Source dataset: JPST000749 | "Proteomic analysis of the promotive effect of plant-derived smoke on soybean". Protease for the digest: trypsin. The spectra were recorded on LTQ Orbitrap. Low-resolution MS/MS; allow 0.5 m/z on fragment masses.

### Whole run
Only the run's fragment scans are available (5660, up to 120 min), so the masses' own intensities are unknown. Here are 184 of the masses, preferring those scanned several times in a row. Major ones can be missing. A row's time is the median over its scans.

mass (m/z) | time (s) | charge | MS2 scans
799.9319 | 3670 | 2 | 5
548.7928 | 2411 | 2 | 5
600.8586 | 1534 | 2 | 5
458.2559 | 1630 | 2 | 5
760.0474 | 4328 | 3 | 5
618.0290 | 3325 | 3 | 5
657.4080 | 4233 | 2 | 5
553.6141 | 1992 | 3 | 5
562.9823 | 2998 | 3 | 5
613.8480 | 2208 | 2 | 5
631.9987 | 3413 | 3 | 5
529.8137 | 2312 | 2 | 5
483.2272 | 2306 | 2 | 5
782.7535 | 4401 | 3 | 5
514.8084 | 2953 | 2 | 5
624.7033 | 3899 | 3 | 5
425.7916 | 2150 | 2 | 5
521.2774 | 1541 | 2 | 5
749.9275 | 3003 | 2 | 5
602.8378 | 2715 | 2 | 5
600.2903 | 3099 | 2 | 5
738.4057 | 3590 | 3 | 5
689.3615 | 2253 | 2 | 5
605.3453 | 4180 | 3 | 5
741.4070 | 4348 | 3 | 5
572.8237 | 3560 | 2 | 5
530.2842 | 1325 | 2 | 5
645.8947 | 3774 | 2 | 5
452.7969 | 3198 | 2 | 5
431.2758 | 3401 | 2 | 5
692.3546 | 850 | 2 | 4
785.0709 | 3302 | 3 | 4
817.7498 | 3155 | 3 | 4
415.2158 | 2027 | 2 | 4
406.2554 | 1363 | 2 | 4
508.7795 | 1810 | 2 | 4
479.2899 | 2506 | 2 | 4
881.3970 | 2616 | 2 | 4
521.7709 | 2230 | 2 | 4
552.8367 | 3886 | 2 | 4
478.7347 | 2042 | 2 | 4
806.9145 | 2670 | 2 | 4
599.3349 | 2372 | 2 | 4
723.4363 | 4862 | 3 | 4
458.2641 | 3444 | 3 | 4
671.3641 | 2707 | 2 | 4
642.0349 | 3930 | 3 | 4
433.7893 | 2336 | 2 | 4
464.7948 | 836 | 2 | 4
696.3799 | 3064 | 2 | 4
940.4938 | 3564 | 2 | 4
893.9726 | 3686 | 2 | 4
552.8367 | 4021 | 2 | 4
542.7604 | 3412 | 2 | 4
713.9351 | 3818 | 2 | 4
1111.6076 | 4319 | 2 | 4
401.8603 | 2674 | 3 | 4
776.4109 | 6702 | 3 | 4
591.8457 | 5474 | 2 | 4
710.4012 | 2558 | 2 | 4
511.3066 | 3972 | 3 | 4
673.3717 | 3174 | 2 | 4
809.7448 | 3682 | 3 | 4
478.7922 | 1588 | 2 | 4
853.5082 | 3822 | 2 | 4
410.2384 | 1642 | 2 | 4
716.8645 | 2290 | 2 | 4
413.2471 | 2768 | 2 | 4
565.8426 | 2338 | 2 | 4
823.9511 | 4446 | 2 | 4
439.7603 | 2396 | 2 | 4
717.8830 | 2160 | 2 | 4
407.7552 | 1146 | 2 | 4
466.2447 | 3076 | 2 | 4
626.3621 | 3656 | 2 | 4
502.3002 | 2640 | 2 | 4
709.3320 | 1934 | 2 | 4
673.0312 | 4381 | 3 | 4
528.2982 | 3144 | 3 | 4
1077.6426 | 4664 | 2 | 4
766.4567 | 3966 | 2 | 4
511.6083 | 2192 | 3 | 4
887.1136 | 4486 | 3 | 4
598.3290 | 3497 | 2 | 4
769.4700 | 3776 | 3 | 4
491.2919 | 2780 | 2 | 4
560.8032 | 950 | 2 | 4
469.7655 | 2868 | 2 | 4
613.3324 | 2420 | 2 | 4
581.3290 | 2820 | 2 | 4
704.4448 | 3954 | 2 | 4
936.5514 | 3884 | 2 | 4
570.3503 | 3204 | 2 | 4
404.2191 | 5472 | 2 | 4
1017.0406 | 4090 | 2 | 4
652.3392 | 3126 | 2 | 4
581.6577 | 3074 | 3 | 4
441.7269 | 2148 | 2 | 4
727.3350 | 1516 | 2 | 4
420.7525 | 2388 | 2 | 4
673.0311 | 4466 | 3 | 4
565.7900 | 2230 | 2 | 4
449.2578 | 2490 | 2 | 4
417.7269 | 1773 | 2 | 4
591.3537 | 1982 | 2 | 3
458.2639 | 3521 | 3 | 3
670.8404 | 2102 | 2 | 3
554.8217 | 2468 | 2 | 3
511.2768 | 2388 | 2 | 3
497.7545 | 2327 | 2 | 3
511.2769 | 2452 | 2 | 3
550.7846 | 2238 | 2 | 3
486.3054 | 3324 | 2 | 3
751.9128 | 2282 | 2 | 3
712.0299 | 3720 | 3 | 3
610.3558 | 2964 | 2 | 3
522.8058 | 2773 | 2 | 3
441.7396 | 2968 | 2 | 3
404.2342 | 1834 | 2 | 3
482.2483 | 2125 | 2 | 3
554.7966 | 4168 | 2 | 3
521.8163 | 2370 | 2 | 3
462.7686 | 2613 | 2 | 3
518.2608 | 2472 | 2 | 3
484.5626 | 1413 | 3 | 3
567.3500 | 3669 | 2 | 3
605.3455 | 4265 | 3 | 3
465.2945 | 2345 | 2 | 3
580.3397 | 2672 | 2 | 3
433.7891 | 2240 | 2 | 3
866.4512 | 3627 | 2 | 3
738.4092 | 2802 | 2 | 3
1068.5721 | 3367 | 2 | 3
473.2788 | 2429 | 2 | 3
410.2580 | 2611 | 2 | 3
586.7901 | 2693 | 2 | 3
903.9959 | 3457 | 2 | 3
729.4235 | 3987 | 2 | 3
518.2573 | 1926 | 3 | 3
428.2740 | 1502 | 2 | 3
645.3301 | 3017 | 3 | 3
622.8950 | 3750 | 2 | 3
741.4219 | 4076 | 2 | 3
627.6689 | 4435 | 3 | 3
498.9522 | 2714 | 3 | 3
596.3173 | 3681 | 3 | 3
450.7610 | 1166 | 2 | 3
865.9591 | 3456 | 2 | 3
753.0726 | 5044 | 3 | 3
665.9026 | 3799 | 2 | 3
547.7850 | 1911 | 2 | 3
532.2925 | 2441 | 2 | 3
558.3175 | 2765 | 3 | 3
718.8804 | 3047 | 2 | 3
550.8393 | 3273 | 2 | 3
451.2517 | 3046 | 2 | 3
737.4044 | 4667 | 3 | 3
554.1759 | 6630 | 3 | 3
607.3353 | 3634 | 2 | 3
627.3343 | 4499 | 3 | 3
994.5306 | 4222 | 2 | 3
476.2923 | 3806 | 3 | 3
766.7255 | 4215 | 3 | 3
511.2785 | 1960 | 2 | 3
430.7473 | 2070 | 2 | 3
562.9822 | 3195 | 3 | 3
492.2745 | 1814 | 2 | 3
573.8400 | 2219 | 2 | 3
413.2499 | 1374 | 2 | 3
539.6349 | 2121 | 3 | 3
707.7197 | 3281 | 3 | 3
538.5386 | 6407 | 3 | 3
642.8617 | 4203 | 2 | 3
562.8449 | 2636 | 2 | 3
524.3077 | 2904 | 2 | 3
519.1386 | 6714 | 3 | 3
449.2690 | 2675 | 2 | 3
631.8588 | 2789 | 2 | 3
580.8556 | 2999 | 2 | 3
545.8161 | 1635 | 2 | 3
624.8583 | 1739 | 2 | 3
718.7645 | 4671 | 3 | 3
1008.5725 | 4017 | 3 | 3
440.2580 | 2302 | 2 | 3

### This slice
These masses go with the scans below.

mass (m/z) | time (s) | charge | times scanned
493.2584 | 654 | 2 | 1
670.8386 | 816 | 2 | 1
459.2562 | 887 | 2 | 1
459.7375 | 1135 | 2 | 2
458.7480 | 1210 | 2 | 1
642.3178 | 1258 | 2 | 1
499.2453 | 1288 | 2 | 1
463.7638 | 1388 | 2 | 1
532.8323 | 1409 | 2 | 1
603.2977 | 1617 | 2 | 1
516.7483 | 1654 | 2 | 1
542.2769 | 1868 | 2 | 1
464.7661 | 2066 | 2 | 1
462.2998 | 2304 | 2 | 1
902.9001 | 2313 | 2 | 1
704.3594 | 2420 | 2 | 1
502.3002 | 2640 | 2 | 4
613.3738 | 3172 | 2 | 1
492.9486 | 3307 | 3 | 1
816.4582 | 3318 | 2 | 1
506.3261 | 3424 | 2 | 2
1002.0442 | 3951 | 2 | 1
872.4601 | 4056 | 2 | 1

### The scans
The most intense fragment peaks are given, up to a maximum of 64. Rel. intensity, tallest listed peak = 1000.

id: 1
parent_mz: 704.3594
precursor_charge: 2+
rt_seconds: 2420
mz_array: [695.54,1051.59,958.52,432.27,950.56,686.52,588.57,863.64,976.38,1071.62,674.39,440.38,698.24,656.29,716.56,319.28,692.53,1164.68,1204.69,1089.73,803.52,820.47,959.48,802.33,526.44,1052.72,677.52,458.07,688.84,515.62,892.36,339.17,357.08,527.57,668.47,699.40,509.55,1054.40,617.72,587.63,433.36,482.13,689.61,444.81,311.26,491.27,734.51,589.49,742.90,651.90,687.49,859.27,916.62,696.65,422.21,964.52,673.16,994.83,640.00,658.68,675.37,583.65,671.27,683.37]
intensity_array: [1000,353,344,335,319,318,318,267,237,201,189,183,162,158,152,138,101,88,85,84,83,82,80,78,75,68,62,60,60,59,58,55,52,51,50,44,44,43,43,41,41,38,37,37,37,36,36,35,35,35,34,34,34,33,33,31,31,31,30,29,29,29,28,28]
Labelled peaks: 319.28 [y3], 339.17 [b3-H2O], 432.27 [y4], 433.36 [y4 isotope], 440.38 [b4-H2O], 526.44 [y10^2+], 588.57 [y6], 589.49 [y6 isotope], 640.00 [y12^2+], 674.39 [b6-H2O], 692.53 [b6], 695.54 [p-H2O^2+], 716.56 [y7], 802.33 [b7-H2O], 803.52 [b7-NH3], 820.47 [b7], 863.64 [y8], 950.56 [y9], 958.52 [b9-H2O], 959.48 [b9-H2O isotope], 976.38 [b9], 1051.59 [y10], 1052.72 [y10 isotope], 1071.62 [b10-H2O], 1089.73 [b10], 1164.68 [y11], 1204.69 [b11]
What it could be: {"ENITSFQGVLDGK": "99%"}

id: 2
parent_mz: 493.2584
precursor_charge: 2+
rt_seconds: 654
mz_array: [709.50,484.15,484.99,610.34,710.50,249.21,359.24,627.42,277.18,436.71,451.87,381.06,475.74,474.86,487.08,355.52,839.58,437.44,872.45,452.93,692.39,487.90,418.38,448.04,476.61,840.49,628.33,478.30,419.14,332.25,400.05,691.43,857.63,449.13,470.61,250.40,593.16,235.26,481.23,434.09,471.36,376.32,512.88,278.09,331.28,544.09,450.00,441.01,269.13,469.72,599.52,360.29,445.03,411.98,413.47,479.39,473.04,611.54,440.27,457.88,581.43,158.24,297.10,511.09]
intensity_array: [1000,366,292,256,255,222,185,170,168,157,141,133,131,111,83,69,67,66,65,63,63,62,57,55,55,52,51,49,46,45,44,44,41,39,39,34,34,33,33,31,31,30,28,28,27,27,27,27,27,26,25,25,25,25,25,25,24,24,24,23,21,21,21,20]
Labelled peaks: 249.21 [a2], 277.18 [b2], 359.24 [y3], 360.29 [y3 isotope], 376.32 [b3], 436.71 [y7^2+], 478.30 [y4-H2O], 484.15 [p-H2O^2+], 610.34 [y5], 611.54 [y5 isotope], 627.42 [b5], 628.33 [b5 isotope], 691.43 [y6-H2O], 692.39 [y6-NH3], 709.50 [y6], 710.50 [y6 isotope], 839.58 [b7], 872.45 [y7]
What it could be: {"LYVNHPDK": "95%"}

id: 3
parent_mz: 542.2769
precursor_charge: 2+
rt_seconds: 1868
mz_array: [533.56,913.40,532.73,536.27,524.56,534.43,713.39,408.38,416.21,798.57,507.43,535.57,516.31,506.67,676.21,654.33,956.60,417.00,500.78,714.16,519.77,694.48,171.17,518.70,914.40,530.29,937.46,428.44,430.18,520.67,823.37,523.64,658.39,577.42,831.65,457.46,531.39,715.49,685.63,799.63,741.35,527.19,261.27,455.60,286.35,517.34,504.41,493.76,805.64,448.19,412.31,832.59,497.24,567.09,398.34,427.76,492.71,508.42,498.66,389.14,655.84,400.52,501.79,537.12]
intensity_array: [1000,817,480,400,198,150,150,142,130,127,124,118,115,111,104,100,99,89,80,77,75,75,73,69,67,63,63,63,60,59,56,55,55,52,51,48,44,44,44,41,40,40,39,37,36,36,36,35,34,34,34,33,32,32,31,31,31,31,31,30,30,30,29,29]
Labelled peaks: 171.17 [b2], 261.27 [y2], 286.35 [b3], 408.38 [y3], 412.31 [b5-H2O], 430.18 [b5], 506.67 [y9^2+], 507.43 [y4], 508.42 [y4 isotope], 533.56 [p-H2O^2+], 577.42 [b6], 654.33 [y5], 658.39 [b7-H2O], 676.21 [b7], 741.35 [y6], 798.57 [y7], 799.63 [y7 isotope], 823.37 [b8], 913.40 [y8], 914.40 [y8 isotope], 937.46 [b9]
What it could be: {"AVDGSFVFNK": "99%"}

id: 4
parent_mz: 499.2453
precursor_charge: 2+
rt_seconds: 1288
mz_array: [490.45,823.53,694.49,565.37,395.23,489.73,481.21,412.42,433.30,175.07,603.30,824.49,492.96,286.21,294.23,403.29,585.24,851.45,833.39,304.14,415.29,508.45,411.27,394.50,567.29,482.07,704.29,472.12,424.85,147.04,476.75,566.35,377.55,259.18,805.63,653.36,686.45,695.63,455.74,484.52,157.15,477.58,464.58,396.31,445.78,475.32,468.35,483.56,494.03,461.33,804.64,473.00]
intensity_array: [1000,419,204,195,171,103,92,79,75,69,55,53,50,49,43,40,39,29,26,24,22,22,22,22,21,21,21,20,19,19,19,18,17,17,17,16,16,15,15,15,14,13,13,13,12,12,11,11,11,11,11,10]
Labelled peaks: 175.07 [b2], 286.21 [b3-H2O], 294.23 [y2], 304.14 [b3], 395.23 [y3], 396.31 [y3 isotope], 403.29 [y7-H2O^2+], 412.42 [y7^2+], 415.29 [b4-H2O], 433.30 [b4], 490.45 [p-H2O^2+], 508.45 [y4], 565.37 [y5], 566.35 [y5 isotope], 585.24 [b6-H2O], 603.30 [b6], 694.49 [y6], 695.63 [y6 isotope], 704.29 [b7], 823.53 [y7], 824.49 [y7 isotope], 833.39 [b8-H2O], 851.45 [b8]
What it could be: {"SSEEGLTFK": "99%"}

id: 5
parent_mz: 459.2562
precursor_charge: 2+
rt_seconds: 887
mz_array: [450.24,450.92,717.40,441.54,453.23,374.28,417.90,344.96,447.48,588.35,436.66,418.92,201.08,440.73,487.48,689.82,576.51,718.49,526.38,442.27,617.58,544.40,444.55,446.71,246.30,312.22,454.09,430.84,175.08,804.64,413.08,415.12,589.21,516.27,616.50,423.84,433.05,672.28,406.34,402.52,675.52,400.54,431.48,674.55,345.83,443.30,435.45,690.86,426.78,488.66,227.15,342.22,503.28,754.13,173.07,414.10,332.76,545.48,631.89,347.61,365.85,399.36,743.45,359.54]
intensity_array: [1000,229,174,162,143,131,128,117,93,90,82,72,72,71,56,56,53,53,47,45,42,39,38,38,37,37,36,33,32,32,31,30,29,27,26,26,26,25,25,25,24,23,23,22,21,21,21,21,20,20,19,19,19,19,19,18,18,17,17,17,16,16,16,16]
Labelled peaks: 175.08 [y1], 201.08 [b2], 246.30 [y2], 312.22 [b3-H2O], 374.28 [y3], 450.24 [p-H2O^2+], 487.48 [y4], 488.66 [y4 isotope], 526.38 [b5-H2O], 544.40 [b5], 545.48 [b5 isotope], 588.35 [y5], 589.21 [y5 isotope], 672.28 [b6], 717.40 [y6], 718.49 [y6 isotope]
What it could be: {"LSETIQAR": "99%"}

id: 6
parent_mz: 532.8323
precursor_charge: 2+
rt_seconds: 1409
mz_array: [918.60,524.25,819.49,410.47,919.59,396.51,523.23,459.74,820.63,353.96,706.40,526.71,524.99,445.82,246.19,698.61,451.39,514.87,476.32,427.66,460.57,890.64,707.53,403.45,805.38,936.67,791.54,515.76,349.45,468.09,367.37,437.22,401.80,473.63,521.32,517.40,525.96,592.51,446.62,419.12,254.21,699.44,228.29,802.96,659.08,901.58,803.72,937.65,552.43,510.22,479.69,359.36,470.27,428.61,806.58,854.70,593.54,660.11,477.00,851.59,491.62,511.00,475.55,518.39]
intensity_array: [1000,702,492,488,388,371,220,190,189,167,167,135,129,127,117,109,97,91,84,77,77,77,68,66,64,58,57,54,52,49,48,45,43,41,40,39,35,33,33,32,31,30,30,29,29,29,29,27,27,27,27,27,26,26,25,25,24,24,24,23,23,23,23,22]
Labelled peaks: 246.19 [y2], 353.96 [b6^2+], 359.36 [y3], 367.37 [b3], 410.47 [b7^2+], 459.74 [b8^2+], 476.32 [y8^2+], 524.25 [p-H2O^2+], 592.51 [b5], 698.61 [y6], 699.44 [y6 isotope], 706.40 [b6], 707.53 [b6 isotope], 791.54 [a7], 819.49 [b7], 820.63 [b7 isotope], 901.58 [b8-NH3], 918.60 [b8], 919.59 [b8 isotope]
What it could be: {"LPRPQNLVK": "90%"}

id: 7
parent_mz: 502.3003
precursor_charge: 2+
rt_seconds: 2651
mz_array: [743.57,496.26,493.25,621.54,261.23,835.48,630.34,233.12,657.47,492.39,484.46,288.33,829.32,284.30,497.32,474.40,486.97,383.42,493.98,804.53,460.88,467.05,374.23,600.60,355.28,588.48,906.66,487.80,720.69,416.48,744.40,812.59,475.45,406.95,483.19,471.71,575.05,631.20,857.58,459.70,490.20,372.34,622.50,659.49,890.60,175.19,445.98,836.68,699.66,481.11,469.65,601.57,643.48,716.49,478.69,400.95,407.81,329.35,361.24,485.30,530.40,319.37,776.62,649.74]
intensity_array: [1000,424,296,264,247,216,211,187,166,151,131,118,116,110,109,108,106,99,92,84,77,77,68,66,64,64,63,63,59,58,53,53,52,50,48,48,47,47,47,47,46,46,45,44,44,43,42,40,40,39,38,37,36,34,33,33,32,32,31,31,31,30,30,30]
Labelled peaks: 175.19 [y1], 233.12 [a2], 261.23 [b2], 288.33 [y2], 374.23 [b3], 484.46 [y4-NH3], 493.25 [p-H2O^2+], 630.34 [y5], 631.20 [y5 isotope], 716.49 [b6], 743.57 [y6], 744.40 [y6 isotope], 812.59 [b7-NH3], 829.32 [b7], 890.60 [y7]
What it could be: {"IFLENVIR": "45%", "FIIINDLR": "20%", "something else": "35%"}
More than one sequence is compatible with the scan.

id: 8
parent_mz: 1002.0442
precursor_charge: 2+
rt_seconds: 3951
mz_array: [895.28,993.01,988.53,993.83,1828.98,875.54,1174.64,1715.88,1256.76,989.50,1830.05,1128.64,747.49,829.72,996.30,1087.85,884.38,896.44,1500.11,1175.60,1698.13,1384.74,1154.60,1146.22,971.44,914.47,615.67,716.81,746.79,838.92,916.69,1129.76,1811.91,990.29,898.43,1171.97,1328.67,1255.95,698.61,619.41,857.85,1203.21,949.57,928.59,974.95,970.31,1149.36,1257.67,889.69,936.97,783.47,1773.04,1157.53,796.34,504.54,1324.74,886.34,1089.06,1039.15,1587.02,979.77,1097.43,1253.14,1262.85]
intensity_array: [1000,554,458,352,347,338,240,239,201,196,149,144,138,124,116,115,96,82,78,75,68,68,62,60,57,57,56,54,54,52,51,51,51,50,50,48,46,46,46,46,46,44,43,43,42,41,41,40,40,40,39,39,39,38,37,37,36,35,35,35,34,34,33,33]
Labelled peaks: 619.41 [y5], 698.61 [b7-H2O], 747.49 [y6], 829.72 [b8], 875.54 [y7], 895.28 [y16^2+], 898.43 [b9-H2O], 916.69 [b9], 971.44 [y8-NH3], 988.53 [y8], 989.50 [y8 isotope], 993.01 [p-H2O^2+], 1087.85 [y9], 1128.64 [b11], 1129.76 [b11 isotope], 1157.53 [y10-NH3], 1174.64 [y10], 1175.60 [y10 isotope], 1256.76 [b12], 1257.67 [b12 isotope], 1384.74 [b13], 1715.88 [b16], 1811.91 [b17-NH3], 1828.98 [b17], 1830.05 [b17 isotope]
What it could be: {"LTPSGLFLSVLQQDSEIR": "99%"}

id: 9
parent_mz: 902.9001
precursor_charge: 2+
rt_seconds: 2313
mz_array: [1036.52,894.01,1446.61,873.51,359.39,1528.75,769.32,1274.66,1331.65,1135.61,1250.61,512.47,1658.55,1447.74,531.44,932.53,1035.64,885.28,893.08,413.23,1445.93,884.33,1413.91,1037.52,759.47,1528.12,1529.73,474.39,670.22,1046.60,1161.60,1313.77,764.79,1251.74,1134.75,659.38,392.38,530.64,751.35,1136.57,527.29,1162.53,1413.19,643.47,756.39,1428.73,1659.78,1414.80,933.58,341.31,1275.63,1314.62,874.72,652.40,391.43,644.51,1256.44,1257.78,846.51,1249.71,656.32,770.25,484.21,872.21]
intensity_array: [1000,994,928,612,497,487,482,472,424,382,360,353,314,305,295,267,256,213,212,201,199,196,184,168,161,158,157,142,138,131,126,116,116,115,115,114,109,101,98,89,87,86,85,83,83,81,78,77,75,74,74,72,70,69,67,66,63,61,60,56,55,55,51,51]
Labelled peaks: 341.31 [y3-H2O], 359.39 [y3], 392.38 [b3], 474.39 [y4], 527.29 [a4], 531.44 [y5], 652.40 [b5-H2O], 670.22 [b5], 751.35 [b6-H2O], 759.47 [y7], 764.79 [y13^2+], 769.32 [b6], 770.25 [b6 isotope], 846.51 [y14^2+], 873.51 [y8], 894.01 [p-H2O^2+], 932.53 [b7], 933.58 [b7 isotope], 1036.52 [y9], 1037.52 [y9 isotope], 1046.60 [b8], 1135.61 [y10], 1136.57 [y10 isotope], 1161.60 [b9], 1162.53 [b9 isotope], 1250.61 [y11], 1251.74 [y11 isotope], 1274.66 [b10], 1275.63 [b10 isotope], 1331.65 [b11], 1428.73 [b12-H2O], 1446.61 [b12], 1447.74 [b12 isotope], 1528.75 [y13], 1529.73 [y13 isotope]
What it could be: {"IYDYDVYNDLGDPDK": "99%"}

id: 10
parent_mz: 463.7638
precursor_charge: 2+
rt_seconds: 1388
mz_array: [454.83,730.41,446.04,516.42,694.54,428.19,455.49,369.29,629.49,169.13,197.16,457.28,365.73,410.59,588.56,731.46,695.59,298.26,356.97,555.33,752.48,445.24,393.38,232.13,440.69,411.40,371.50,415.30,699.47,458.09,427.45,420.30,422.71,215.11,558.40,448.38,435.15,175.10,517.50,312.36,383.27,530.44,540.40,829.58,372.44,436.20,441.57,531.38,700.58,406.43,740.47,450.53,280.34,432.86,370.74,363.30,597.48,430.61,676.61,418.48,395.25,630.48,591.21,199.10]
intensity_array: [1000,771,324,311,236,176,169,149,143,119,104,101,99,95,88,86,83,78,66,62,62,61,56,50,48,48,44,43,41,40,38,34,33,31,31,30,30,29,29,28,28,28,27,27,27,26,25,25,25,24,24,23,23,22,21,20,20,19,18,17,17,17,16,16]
Labelled peaks: 169.13 [a2], 175.10 [y1], 197.16 [b2], 298.26 [b3], 312.36 [y2], 365.73 [y6^2+], 369.29 [y3], 393.38 [b4-H2O], 415.30 [y7^2+], 454.83 [p-H2O^2+], 516.42 [y4], 517.50 [y4 isotope], 530.44 [a5], 540.40 [b5-H2O], 558.40 [b5], 629.49 [y5], 630.48 [y5 isotope], 730.41 [y6], 731.46 [y6 isotope], 752.48 [b7], 829.58 [y7]
What it could be: {"PVTIFGHR": "98%"}

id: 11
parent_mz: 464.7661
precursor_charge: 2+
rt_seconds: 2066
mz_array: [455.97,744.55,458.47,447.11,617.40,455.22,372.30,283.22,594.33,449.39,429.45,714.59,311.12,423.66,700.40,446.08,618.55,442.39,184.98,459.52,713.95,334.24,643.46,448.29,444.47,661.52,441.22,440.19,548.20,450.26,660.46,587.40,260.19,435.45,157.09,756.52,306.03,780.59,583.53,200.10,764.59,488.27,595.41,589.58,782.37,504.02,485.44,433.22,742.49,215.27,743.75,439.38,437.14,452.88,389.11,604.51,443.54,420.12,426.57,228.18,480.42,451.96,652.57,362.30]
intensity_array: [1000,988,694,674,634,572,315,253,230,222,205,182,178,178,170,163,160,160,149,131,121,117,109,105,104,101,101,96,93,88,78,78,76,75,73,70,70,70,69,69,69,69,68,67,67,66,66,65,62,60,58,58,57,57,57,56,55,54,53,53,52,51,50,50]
Labelled peaks: none
What it could be: no confident match

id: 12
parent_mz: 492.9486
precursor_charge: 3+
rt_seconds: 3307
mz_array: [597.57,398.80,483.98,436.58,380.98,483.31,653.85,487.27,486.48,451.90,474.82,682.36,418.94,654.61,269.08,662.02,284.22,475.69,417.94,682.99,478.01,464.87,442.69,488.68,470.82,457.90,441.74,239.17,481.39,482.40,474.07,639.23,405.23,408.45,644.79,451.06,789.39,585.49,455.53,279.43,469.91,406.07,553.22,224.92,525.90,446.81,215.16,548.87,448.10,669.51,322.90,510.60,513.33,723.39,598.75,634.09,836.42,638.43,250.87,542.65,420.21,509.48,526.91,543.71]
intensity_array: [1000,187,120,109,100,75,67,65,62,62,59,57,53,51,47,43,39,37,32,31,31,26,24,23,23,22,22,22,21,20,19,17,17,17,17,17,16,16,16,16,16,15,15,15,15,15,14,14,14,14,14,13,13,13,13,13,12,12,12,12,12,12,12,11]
Labelled peaks: 284.22 [b3], 380.98 [b4 or b7-H2O^2+], 398.80 [y10^3+], 436.58 [y11^3+], 597.57 [y10^2+], 653.85 [y11^2+], 682.36 [y12^2+]
What it could be: {"LGIPWVIIGHSER": "99%"}

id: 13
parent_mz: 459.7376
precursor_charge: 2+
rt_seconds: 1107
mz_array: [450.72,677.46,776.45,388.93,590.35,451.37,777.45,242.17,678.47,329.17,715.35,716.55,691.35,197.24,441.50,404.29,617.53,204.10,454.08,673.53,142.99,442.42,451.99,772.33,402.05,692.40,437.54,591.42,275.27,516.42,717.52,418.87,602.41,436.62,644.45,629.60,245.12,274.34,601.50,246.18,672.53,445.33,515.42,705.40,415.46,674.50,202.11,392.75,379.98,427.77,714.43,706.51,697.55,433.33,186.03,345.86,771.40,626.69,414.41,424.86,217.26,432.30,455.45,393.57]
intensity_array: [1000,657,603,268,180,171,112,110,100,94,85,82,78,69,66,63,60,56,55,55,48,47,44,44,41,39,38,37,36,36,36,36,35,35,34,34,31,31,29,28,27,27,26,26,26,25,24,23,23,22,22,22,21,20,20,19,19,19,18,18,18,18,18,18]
Labelled peaks: 204.10 [y2], 242.17 [b3], 275.27 [y3], 329.17 [b4], 388.93 [y7^2+], 404.29 [y4], 450.72 [p-H2O^2+], 515.42 [b5], 590.35 [y5], 591.42 [y5 isotope], 644.45 [b6], 677.46 [y6], 678.47 [y6 isotope], 715.35 [b7], 772.33 [b8], 776.45 [y7], 777.45 [y7 isotope]
What it could be: {"AAVSWEAGK": "99%"}

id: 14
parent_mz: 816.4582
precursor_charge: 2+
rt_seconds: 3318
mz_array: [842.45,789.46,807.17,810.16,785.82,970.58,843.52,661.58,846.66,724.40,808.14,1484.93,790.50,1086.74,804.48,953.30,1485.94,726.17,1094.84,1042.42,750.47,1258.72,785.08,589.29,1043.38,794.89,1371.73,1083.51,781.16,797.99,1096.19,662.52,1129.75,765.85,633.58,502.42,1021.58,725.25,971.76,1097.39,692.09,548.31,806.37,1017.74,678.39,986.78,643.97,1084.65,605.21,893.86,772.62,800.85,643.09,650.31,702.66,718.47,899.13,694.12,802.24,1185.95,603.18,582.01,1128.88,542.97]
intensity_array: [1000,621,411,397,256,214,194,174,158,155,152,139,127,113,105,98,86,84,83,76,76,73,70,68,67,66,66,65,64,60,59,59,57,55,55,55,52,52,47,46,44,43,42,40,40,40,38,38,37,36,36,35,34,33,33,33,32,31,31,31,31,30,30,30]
Labelled peaks: 502.42 [y4], 548.31 [b5], 589.29 [y5], 661.58 [b6], 662.52 [b6 isotope], 785.82 [y7], 789.46 [b7], 790.50 [b7 isotope], 807.17 [p-H2O^2+], 842.45 [y8], 843.52 [y8 isotope], 846.66 [b8], 970.58 [y9], 971.76 [y9 isotope], 1129.75 [b11], 1258.72 [b12], 1371.73 [b13], 1484.93 [b14], 1485.94 [b14 isotope]
What it could be: {"LAYEALQGPVSELLK picked at isotope +1": "99%"}

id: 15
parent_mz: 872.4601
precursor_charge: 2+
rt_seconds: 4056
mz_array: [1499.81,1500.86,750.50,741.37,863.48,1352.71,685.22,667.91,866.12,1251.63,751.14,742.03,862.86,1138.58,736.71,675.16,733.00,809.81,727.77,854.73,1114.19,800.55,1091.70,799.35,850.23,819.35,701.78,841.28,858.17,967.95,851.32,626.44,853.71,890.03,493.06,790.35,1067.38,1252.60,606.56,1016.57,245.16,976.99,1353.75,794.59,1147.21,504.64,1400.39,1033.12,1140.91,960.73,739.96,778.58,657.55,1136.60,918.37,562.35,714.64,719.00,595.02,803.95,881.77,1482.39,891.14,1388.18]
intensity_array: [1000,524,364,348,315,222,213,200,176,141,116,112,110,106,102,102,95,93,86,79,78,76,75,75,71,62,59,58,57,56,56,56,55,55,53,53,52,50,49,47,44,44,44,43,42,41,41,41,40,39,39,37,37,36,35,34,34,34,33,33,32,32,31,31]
Labelled peaks: 493.06 [y4], 667.91 [b12-H2O^2+], 741.37 [y13-H2O^2+ or b13-H2O^2+], 750.50 [y13^2+ or b13^2+], 863.48 [p-H2O^2+], 1138.58 [b10], 1251.63 [b11], 1252.60 [b11 isotope], 1352.71 [b12], 1499.81 [y13], 1500.86 [y13 isotope]
What it could be: {"FPQFHPLVTALTFPE": "95%"}

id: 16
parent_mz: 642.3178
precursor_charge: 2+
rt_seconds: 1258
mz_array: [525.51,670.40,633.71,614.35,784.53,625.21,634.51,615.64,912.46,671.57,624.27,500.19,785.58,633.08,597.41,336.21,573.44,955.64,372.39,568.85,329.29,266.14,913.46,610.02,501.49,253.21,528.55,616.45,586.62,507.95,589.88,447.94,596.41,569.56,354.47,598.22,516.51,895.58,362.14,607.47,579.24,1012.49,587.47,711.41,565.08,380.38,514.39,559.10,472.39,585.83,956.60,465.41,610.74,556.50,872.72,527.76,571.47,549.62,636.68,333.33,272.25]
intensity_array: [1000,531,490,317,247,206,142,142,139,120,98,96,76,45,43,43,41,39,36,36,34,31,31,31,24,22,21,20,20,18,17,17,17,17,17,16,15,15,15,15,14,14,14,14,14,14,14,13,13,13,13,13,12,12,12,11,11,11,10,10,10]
Labelled peaks: 329.29 [y3], 372.39 [b3], 500.19 [b4], 525.51 [y9^2+], 568.85 [y10^2+], 573.44 [y5], 597.41 [b5-NH3], 598.22 [b5-NH3 isotope], 614.35 [b5], 633.71 [p-H2O^2+], 670.40 [y6], 671.57 [y6 isotope], 784.53 [y7], 785.58 [y7 isotope], 912.46 [y8], 913.46 [y8 isotope], 955.64 [b8], 956.60 [b8 isotope]
What it could be: {"FSHQNPPFGPR": "99%"}

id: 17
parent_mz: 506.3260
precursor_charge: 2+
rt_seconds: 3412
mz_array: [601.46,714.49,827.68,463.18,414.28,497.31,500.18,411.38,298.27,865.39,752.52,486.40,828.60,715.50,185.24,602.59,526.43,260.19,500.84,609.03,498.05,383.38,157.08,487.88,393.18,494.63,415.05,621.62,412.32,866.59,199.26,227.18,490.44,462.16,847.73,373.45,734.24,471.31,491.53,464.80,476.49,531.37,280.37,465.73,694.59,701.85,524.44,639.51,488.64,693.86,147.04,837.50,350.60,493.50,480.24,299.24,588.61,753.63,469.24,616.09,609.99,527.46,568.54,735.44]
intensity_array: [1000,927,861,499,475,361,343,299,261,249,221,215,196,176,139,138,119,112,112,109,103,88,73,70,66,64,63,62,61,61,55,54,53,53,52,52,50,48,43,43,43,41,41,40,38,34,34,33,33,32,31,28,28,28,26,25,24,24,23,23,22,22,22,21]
Labelled peaks: 147.04 [y1], 157.08 [a2], 185.24 [b2], 260.19 [y2], 280.37 [b3-H2O], 298.27 [b3], 373.45 [y3], 383.38 [a4], 411.38 [b4], 412.32 [b4 isotope], 414.28 [y7^2+], 463.18 [y8^2+], 486.40 [y4], 497.31 [p-H2O^2+], 526.43 [b5], 527.46 [b5 isotope], 601.46 [y5], 602.59 [y5 isotope], 639.51 [b6], 714.49 [y6], 715.50 [y6 isotope], 752.52 [b7], 753.63 [b7 isotope], 827.68 [y7], 828.60 [y7 isotope], 847.73 [b8-H2O], 865.39 [b8]
What it could be: {"SPLLDLLIK": "99%"}

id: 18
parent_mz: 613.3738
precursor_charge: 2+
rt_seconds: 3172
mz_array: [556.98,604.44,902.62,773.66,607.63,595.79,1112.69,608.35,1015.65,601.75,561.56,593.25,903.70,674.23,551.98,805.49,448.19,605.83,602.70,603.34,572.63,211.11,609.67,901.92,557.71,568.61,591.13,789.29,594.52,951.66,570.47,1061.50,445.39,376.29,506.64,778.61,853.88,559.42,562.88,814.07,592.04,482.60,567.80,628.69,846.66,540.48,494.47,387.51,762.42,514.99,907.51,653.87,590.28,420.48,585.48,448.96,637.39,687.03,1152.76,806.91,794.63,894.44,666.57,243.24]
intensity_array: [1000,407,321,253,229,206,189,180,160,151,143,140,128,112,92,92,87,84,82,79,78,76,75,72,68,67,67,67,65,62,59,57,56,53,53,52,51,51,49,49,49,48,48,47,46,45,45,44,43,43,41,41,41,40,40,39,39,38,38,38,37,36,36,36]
Labelled peaks: 211.11 [b2], 448.19 [y4], 556.98 [y10^2+], 561.56 [y5], 604.44 [p-H2O^2+], 674.23 [y6], 773.66 [y7], 778.61 [b7], 902.62 [y8], 903.70 [y8 isotope], 907.51 [b8], 1015.65 [y9], 1112.69 [y10]
What it could be: {"IPIEVLLEATK": "75%", "IPLEVLLEATK": "20%"}
These differ only by I and L, which have the same mass.

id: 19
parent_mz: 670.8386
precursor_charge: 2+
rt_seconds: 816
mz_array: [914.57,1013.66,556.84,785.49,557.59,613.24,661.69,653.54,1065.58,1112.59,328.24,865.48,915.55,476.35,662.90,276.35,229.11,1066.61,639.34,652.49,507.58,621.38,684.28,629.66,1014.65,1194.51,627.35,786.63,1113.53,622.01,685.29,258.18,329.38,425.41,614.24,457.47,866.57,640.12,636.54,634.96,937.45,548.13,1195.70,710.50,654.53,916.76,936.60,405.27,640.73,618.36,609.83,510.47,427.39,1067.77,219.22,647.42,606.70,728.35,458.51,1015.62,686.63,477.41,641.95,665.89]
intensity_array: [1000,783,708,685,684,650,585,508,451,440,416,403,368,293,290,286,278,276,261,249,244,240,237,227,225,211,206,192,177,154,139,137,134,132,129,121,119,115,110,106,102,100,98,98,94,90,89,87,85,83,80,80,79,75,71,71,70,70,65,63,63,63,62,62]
Labelled peaks: 229.11 [b2], 258.18 [y2-H2O], 276.35 [y2], 328.24 [b3], 405.27 [y3], 427.39 [b4], 476.35 [y4], 477.41 [y4 isotope], 507.58 [y9^2+], 556.84 [y10^2+], 613.24 [y5], 614.24 [y5 isotope], 621.38 [y11^2+], 639.34 [b6-H2O], 661.69 [p-H2O^2+], 684.28 [y6], 685.29 [y6 isotope], 710.50 [b7-H2O], 728.35 [b7], 785.49 [y7], 786.63 [y7 isotope], 865.48 [b8], 866.57 [b8 isotope], 914.57 [y8], 915.55 [y8 isotope], 936.60 [b9], 1013.66 [y9], 1014.65 [y9 isotope], 1065.58 [b10], 1066.61 [b10 isotope], 1112.59 [y10], 1113.53 [y10 isotope], 1194.51 [b11], 1195.70 [b11 isotope]
What it could be: {"VEVVETAHAEEK": "99%"}

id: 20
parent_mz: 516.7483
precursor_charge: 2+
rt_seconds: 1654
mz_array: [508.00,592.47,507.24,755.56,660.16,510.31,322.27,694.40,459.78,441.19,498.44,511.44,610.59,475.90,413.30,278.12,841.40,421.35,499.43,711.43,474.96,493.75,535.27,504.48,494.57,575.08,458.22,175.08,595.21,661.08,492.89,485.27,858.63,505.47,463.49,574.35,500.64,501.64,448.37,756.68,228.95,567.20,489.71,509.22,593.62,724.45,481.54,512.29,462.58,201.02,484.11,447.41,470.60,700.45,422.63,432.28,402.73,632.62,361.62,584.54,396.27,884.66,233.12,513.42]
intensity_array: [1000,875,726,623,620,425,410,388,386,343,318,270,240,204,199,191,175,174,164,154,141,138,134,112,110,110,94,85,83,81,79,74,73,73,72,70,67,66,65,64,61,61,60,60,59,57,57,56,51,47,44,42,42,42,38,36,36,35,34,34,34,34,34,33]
Labelled peaks: 175.08 [y1], 278.12 [b3], 322.27 [y2], 413.30 [a4], 421.35 [y3], 441.19 [b4], 459.78 [y7^2+], 498.44 [b5], 508.00 [p-H2O^2+], 535.27 [y4], 592.47 [y5], 593.62 [y5 isotope], 595.21 [b6-NH3], 694.40 [b7-NH3], 711.43 [b7], 755.56 [y6], 756.68 [y6 isotope], 841.40 [b8-NH3], 858.63 [b8]
What it could be: {"GGYYGNVFR": "99%"}

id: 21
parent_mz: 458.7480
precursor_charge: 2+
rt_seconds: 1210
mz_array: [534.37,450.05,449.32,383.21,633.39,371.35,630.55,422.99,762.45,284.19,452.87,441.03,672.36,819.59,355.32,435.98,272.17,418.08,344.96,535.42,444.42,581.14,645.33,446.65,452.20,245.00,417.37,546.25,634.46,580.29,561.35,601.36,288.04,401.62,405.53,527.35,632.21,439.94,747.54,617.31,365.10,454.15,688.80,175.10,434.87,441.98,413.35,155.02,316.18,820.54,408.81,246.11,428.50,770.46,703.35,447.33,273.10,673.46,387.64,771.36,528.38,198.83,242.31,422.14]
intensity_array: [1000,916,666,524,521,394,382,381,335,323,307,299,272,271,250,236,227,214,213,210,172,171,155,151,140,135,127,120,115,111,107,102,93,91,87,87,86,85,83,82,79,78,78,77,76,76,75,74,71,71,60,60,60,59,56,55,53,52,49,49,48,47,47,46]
Labelled peaks: 155.02 [b2], 175.10 [y1], 272.17 [y2], 284.19 [b3], 371.35 [y3], 383.21 [b4], 450.05 [p-H2O^2+], 534.37 [y4], 535.42 [y4 isotope], 546.25 [b5], 633.39 [y5], 634.46 [y5 isotope], 645.33 [b6], 762.45 [y6], 819.59 [y7], 820.54 [y7 isotope]
What it could be: {"PGEVYVPR": "90%", "ALADYVHK": "5%"}
More than one sequence is compatible with the scan.

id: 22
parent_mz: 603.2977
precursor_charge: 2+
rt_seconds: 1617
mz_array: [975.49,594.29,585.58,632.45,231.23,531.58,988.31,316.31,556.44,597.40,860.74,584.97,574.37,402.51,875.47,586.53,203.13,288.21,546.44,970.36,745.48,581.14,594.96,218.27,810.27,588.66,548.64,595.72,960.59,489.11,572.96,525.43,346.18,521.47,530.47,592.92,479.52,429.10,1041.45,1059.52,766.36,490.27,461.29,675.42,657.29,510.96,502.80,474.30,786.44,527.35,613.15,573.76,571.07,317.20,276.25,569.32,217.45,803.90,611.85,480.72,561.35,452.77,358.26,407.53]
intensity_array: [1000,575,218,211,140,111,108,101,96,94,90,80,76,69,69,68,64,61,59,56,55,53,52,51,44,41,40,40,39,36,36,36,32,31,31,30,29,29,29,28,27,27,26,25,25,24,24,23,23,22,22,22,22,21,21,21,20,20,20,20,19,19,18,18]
Labelled peaks: 203.13 [a2], 218.27 [y2], 231.23 [b2], 346.18 [b3], 402.51 [y4], 461.29 [b4], 531.58 [y5], 556.44 [b5-H2O], 574.37 [b5], 594.29 [p-H2O^2+], 632.45 [y6], 675.42 [b6], 745.48 [y7], 786.44 [b7-H2O], 860.74 [y8], 875.47 [b8], 975.49 [y9], 988.31 [b9], 1059.52 [b10]
What it could be: {"TEDDLTEAIAK": "99%"}

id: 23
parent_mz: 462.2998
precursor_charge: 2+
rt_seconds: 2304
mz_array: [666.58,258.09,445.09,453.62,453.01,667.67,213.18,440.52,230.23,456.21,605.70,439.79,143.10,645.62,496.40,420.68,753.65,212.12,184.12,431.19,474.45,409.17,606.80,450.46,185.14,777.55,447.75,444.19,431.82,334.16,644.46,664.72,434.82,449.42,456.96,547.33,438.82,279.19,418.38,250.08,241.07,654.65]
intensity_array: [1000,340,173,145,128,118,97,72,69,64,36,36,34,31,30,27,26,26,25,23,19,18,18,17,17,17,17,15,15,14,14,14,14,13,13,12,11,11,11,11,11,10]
Labelled peaks: none
What it could be: unidentified

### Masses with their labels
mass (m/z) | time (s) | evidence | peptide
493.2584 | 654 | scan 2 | LYVNHPDK
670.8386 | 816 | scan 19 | VEVVETAHAEEK
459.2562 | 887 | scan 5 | LSETIQAR
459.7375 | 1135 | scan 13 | AAVSWEAGK
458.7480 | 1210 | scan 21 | PGEVYVPR
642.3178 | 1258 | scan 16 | FSHQNPPFGPR
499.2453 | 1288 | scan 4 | SSEEGLTFK
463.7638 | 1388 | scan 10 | PVTIFGHR
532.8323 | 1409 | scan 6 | LPRPQNLVK
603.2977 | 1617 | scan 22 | TEDDLTEAIAK
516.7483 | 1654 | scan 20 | GGYYGNVFR
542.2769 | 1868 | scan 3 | AVDGSFVFNK
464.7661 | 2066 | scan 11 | unlabelled
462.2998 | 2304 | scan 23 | unlabelled
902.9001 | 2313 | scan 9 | IYDYDVYNDLGDPDK
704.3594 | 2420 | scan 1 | ENITSFQGVLDGK
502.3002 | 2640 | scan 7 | IFLENVIR (only a guess)
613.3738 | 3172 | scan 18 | IPIEVLLEATK (I or L uncertain)
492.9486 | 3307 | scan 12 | LGIPWVIIGHSER
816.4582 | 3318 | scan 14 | LAYEALQGPVSELLK picked at isotope +1
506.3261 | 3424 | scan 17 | SPLLDLLIK
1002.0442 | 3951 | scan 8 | LTPSGLFLSVLQQDSEIR
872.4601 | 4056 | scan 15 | FPQFHPLVTALTFPE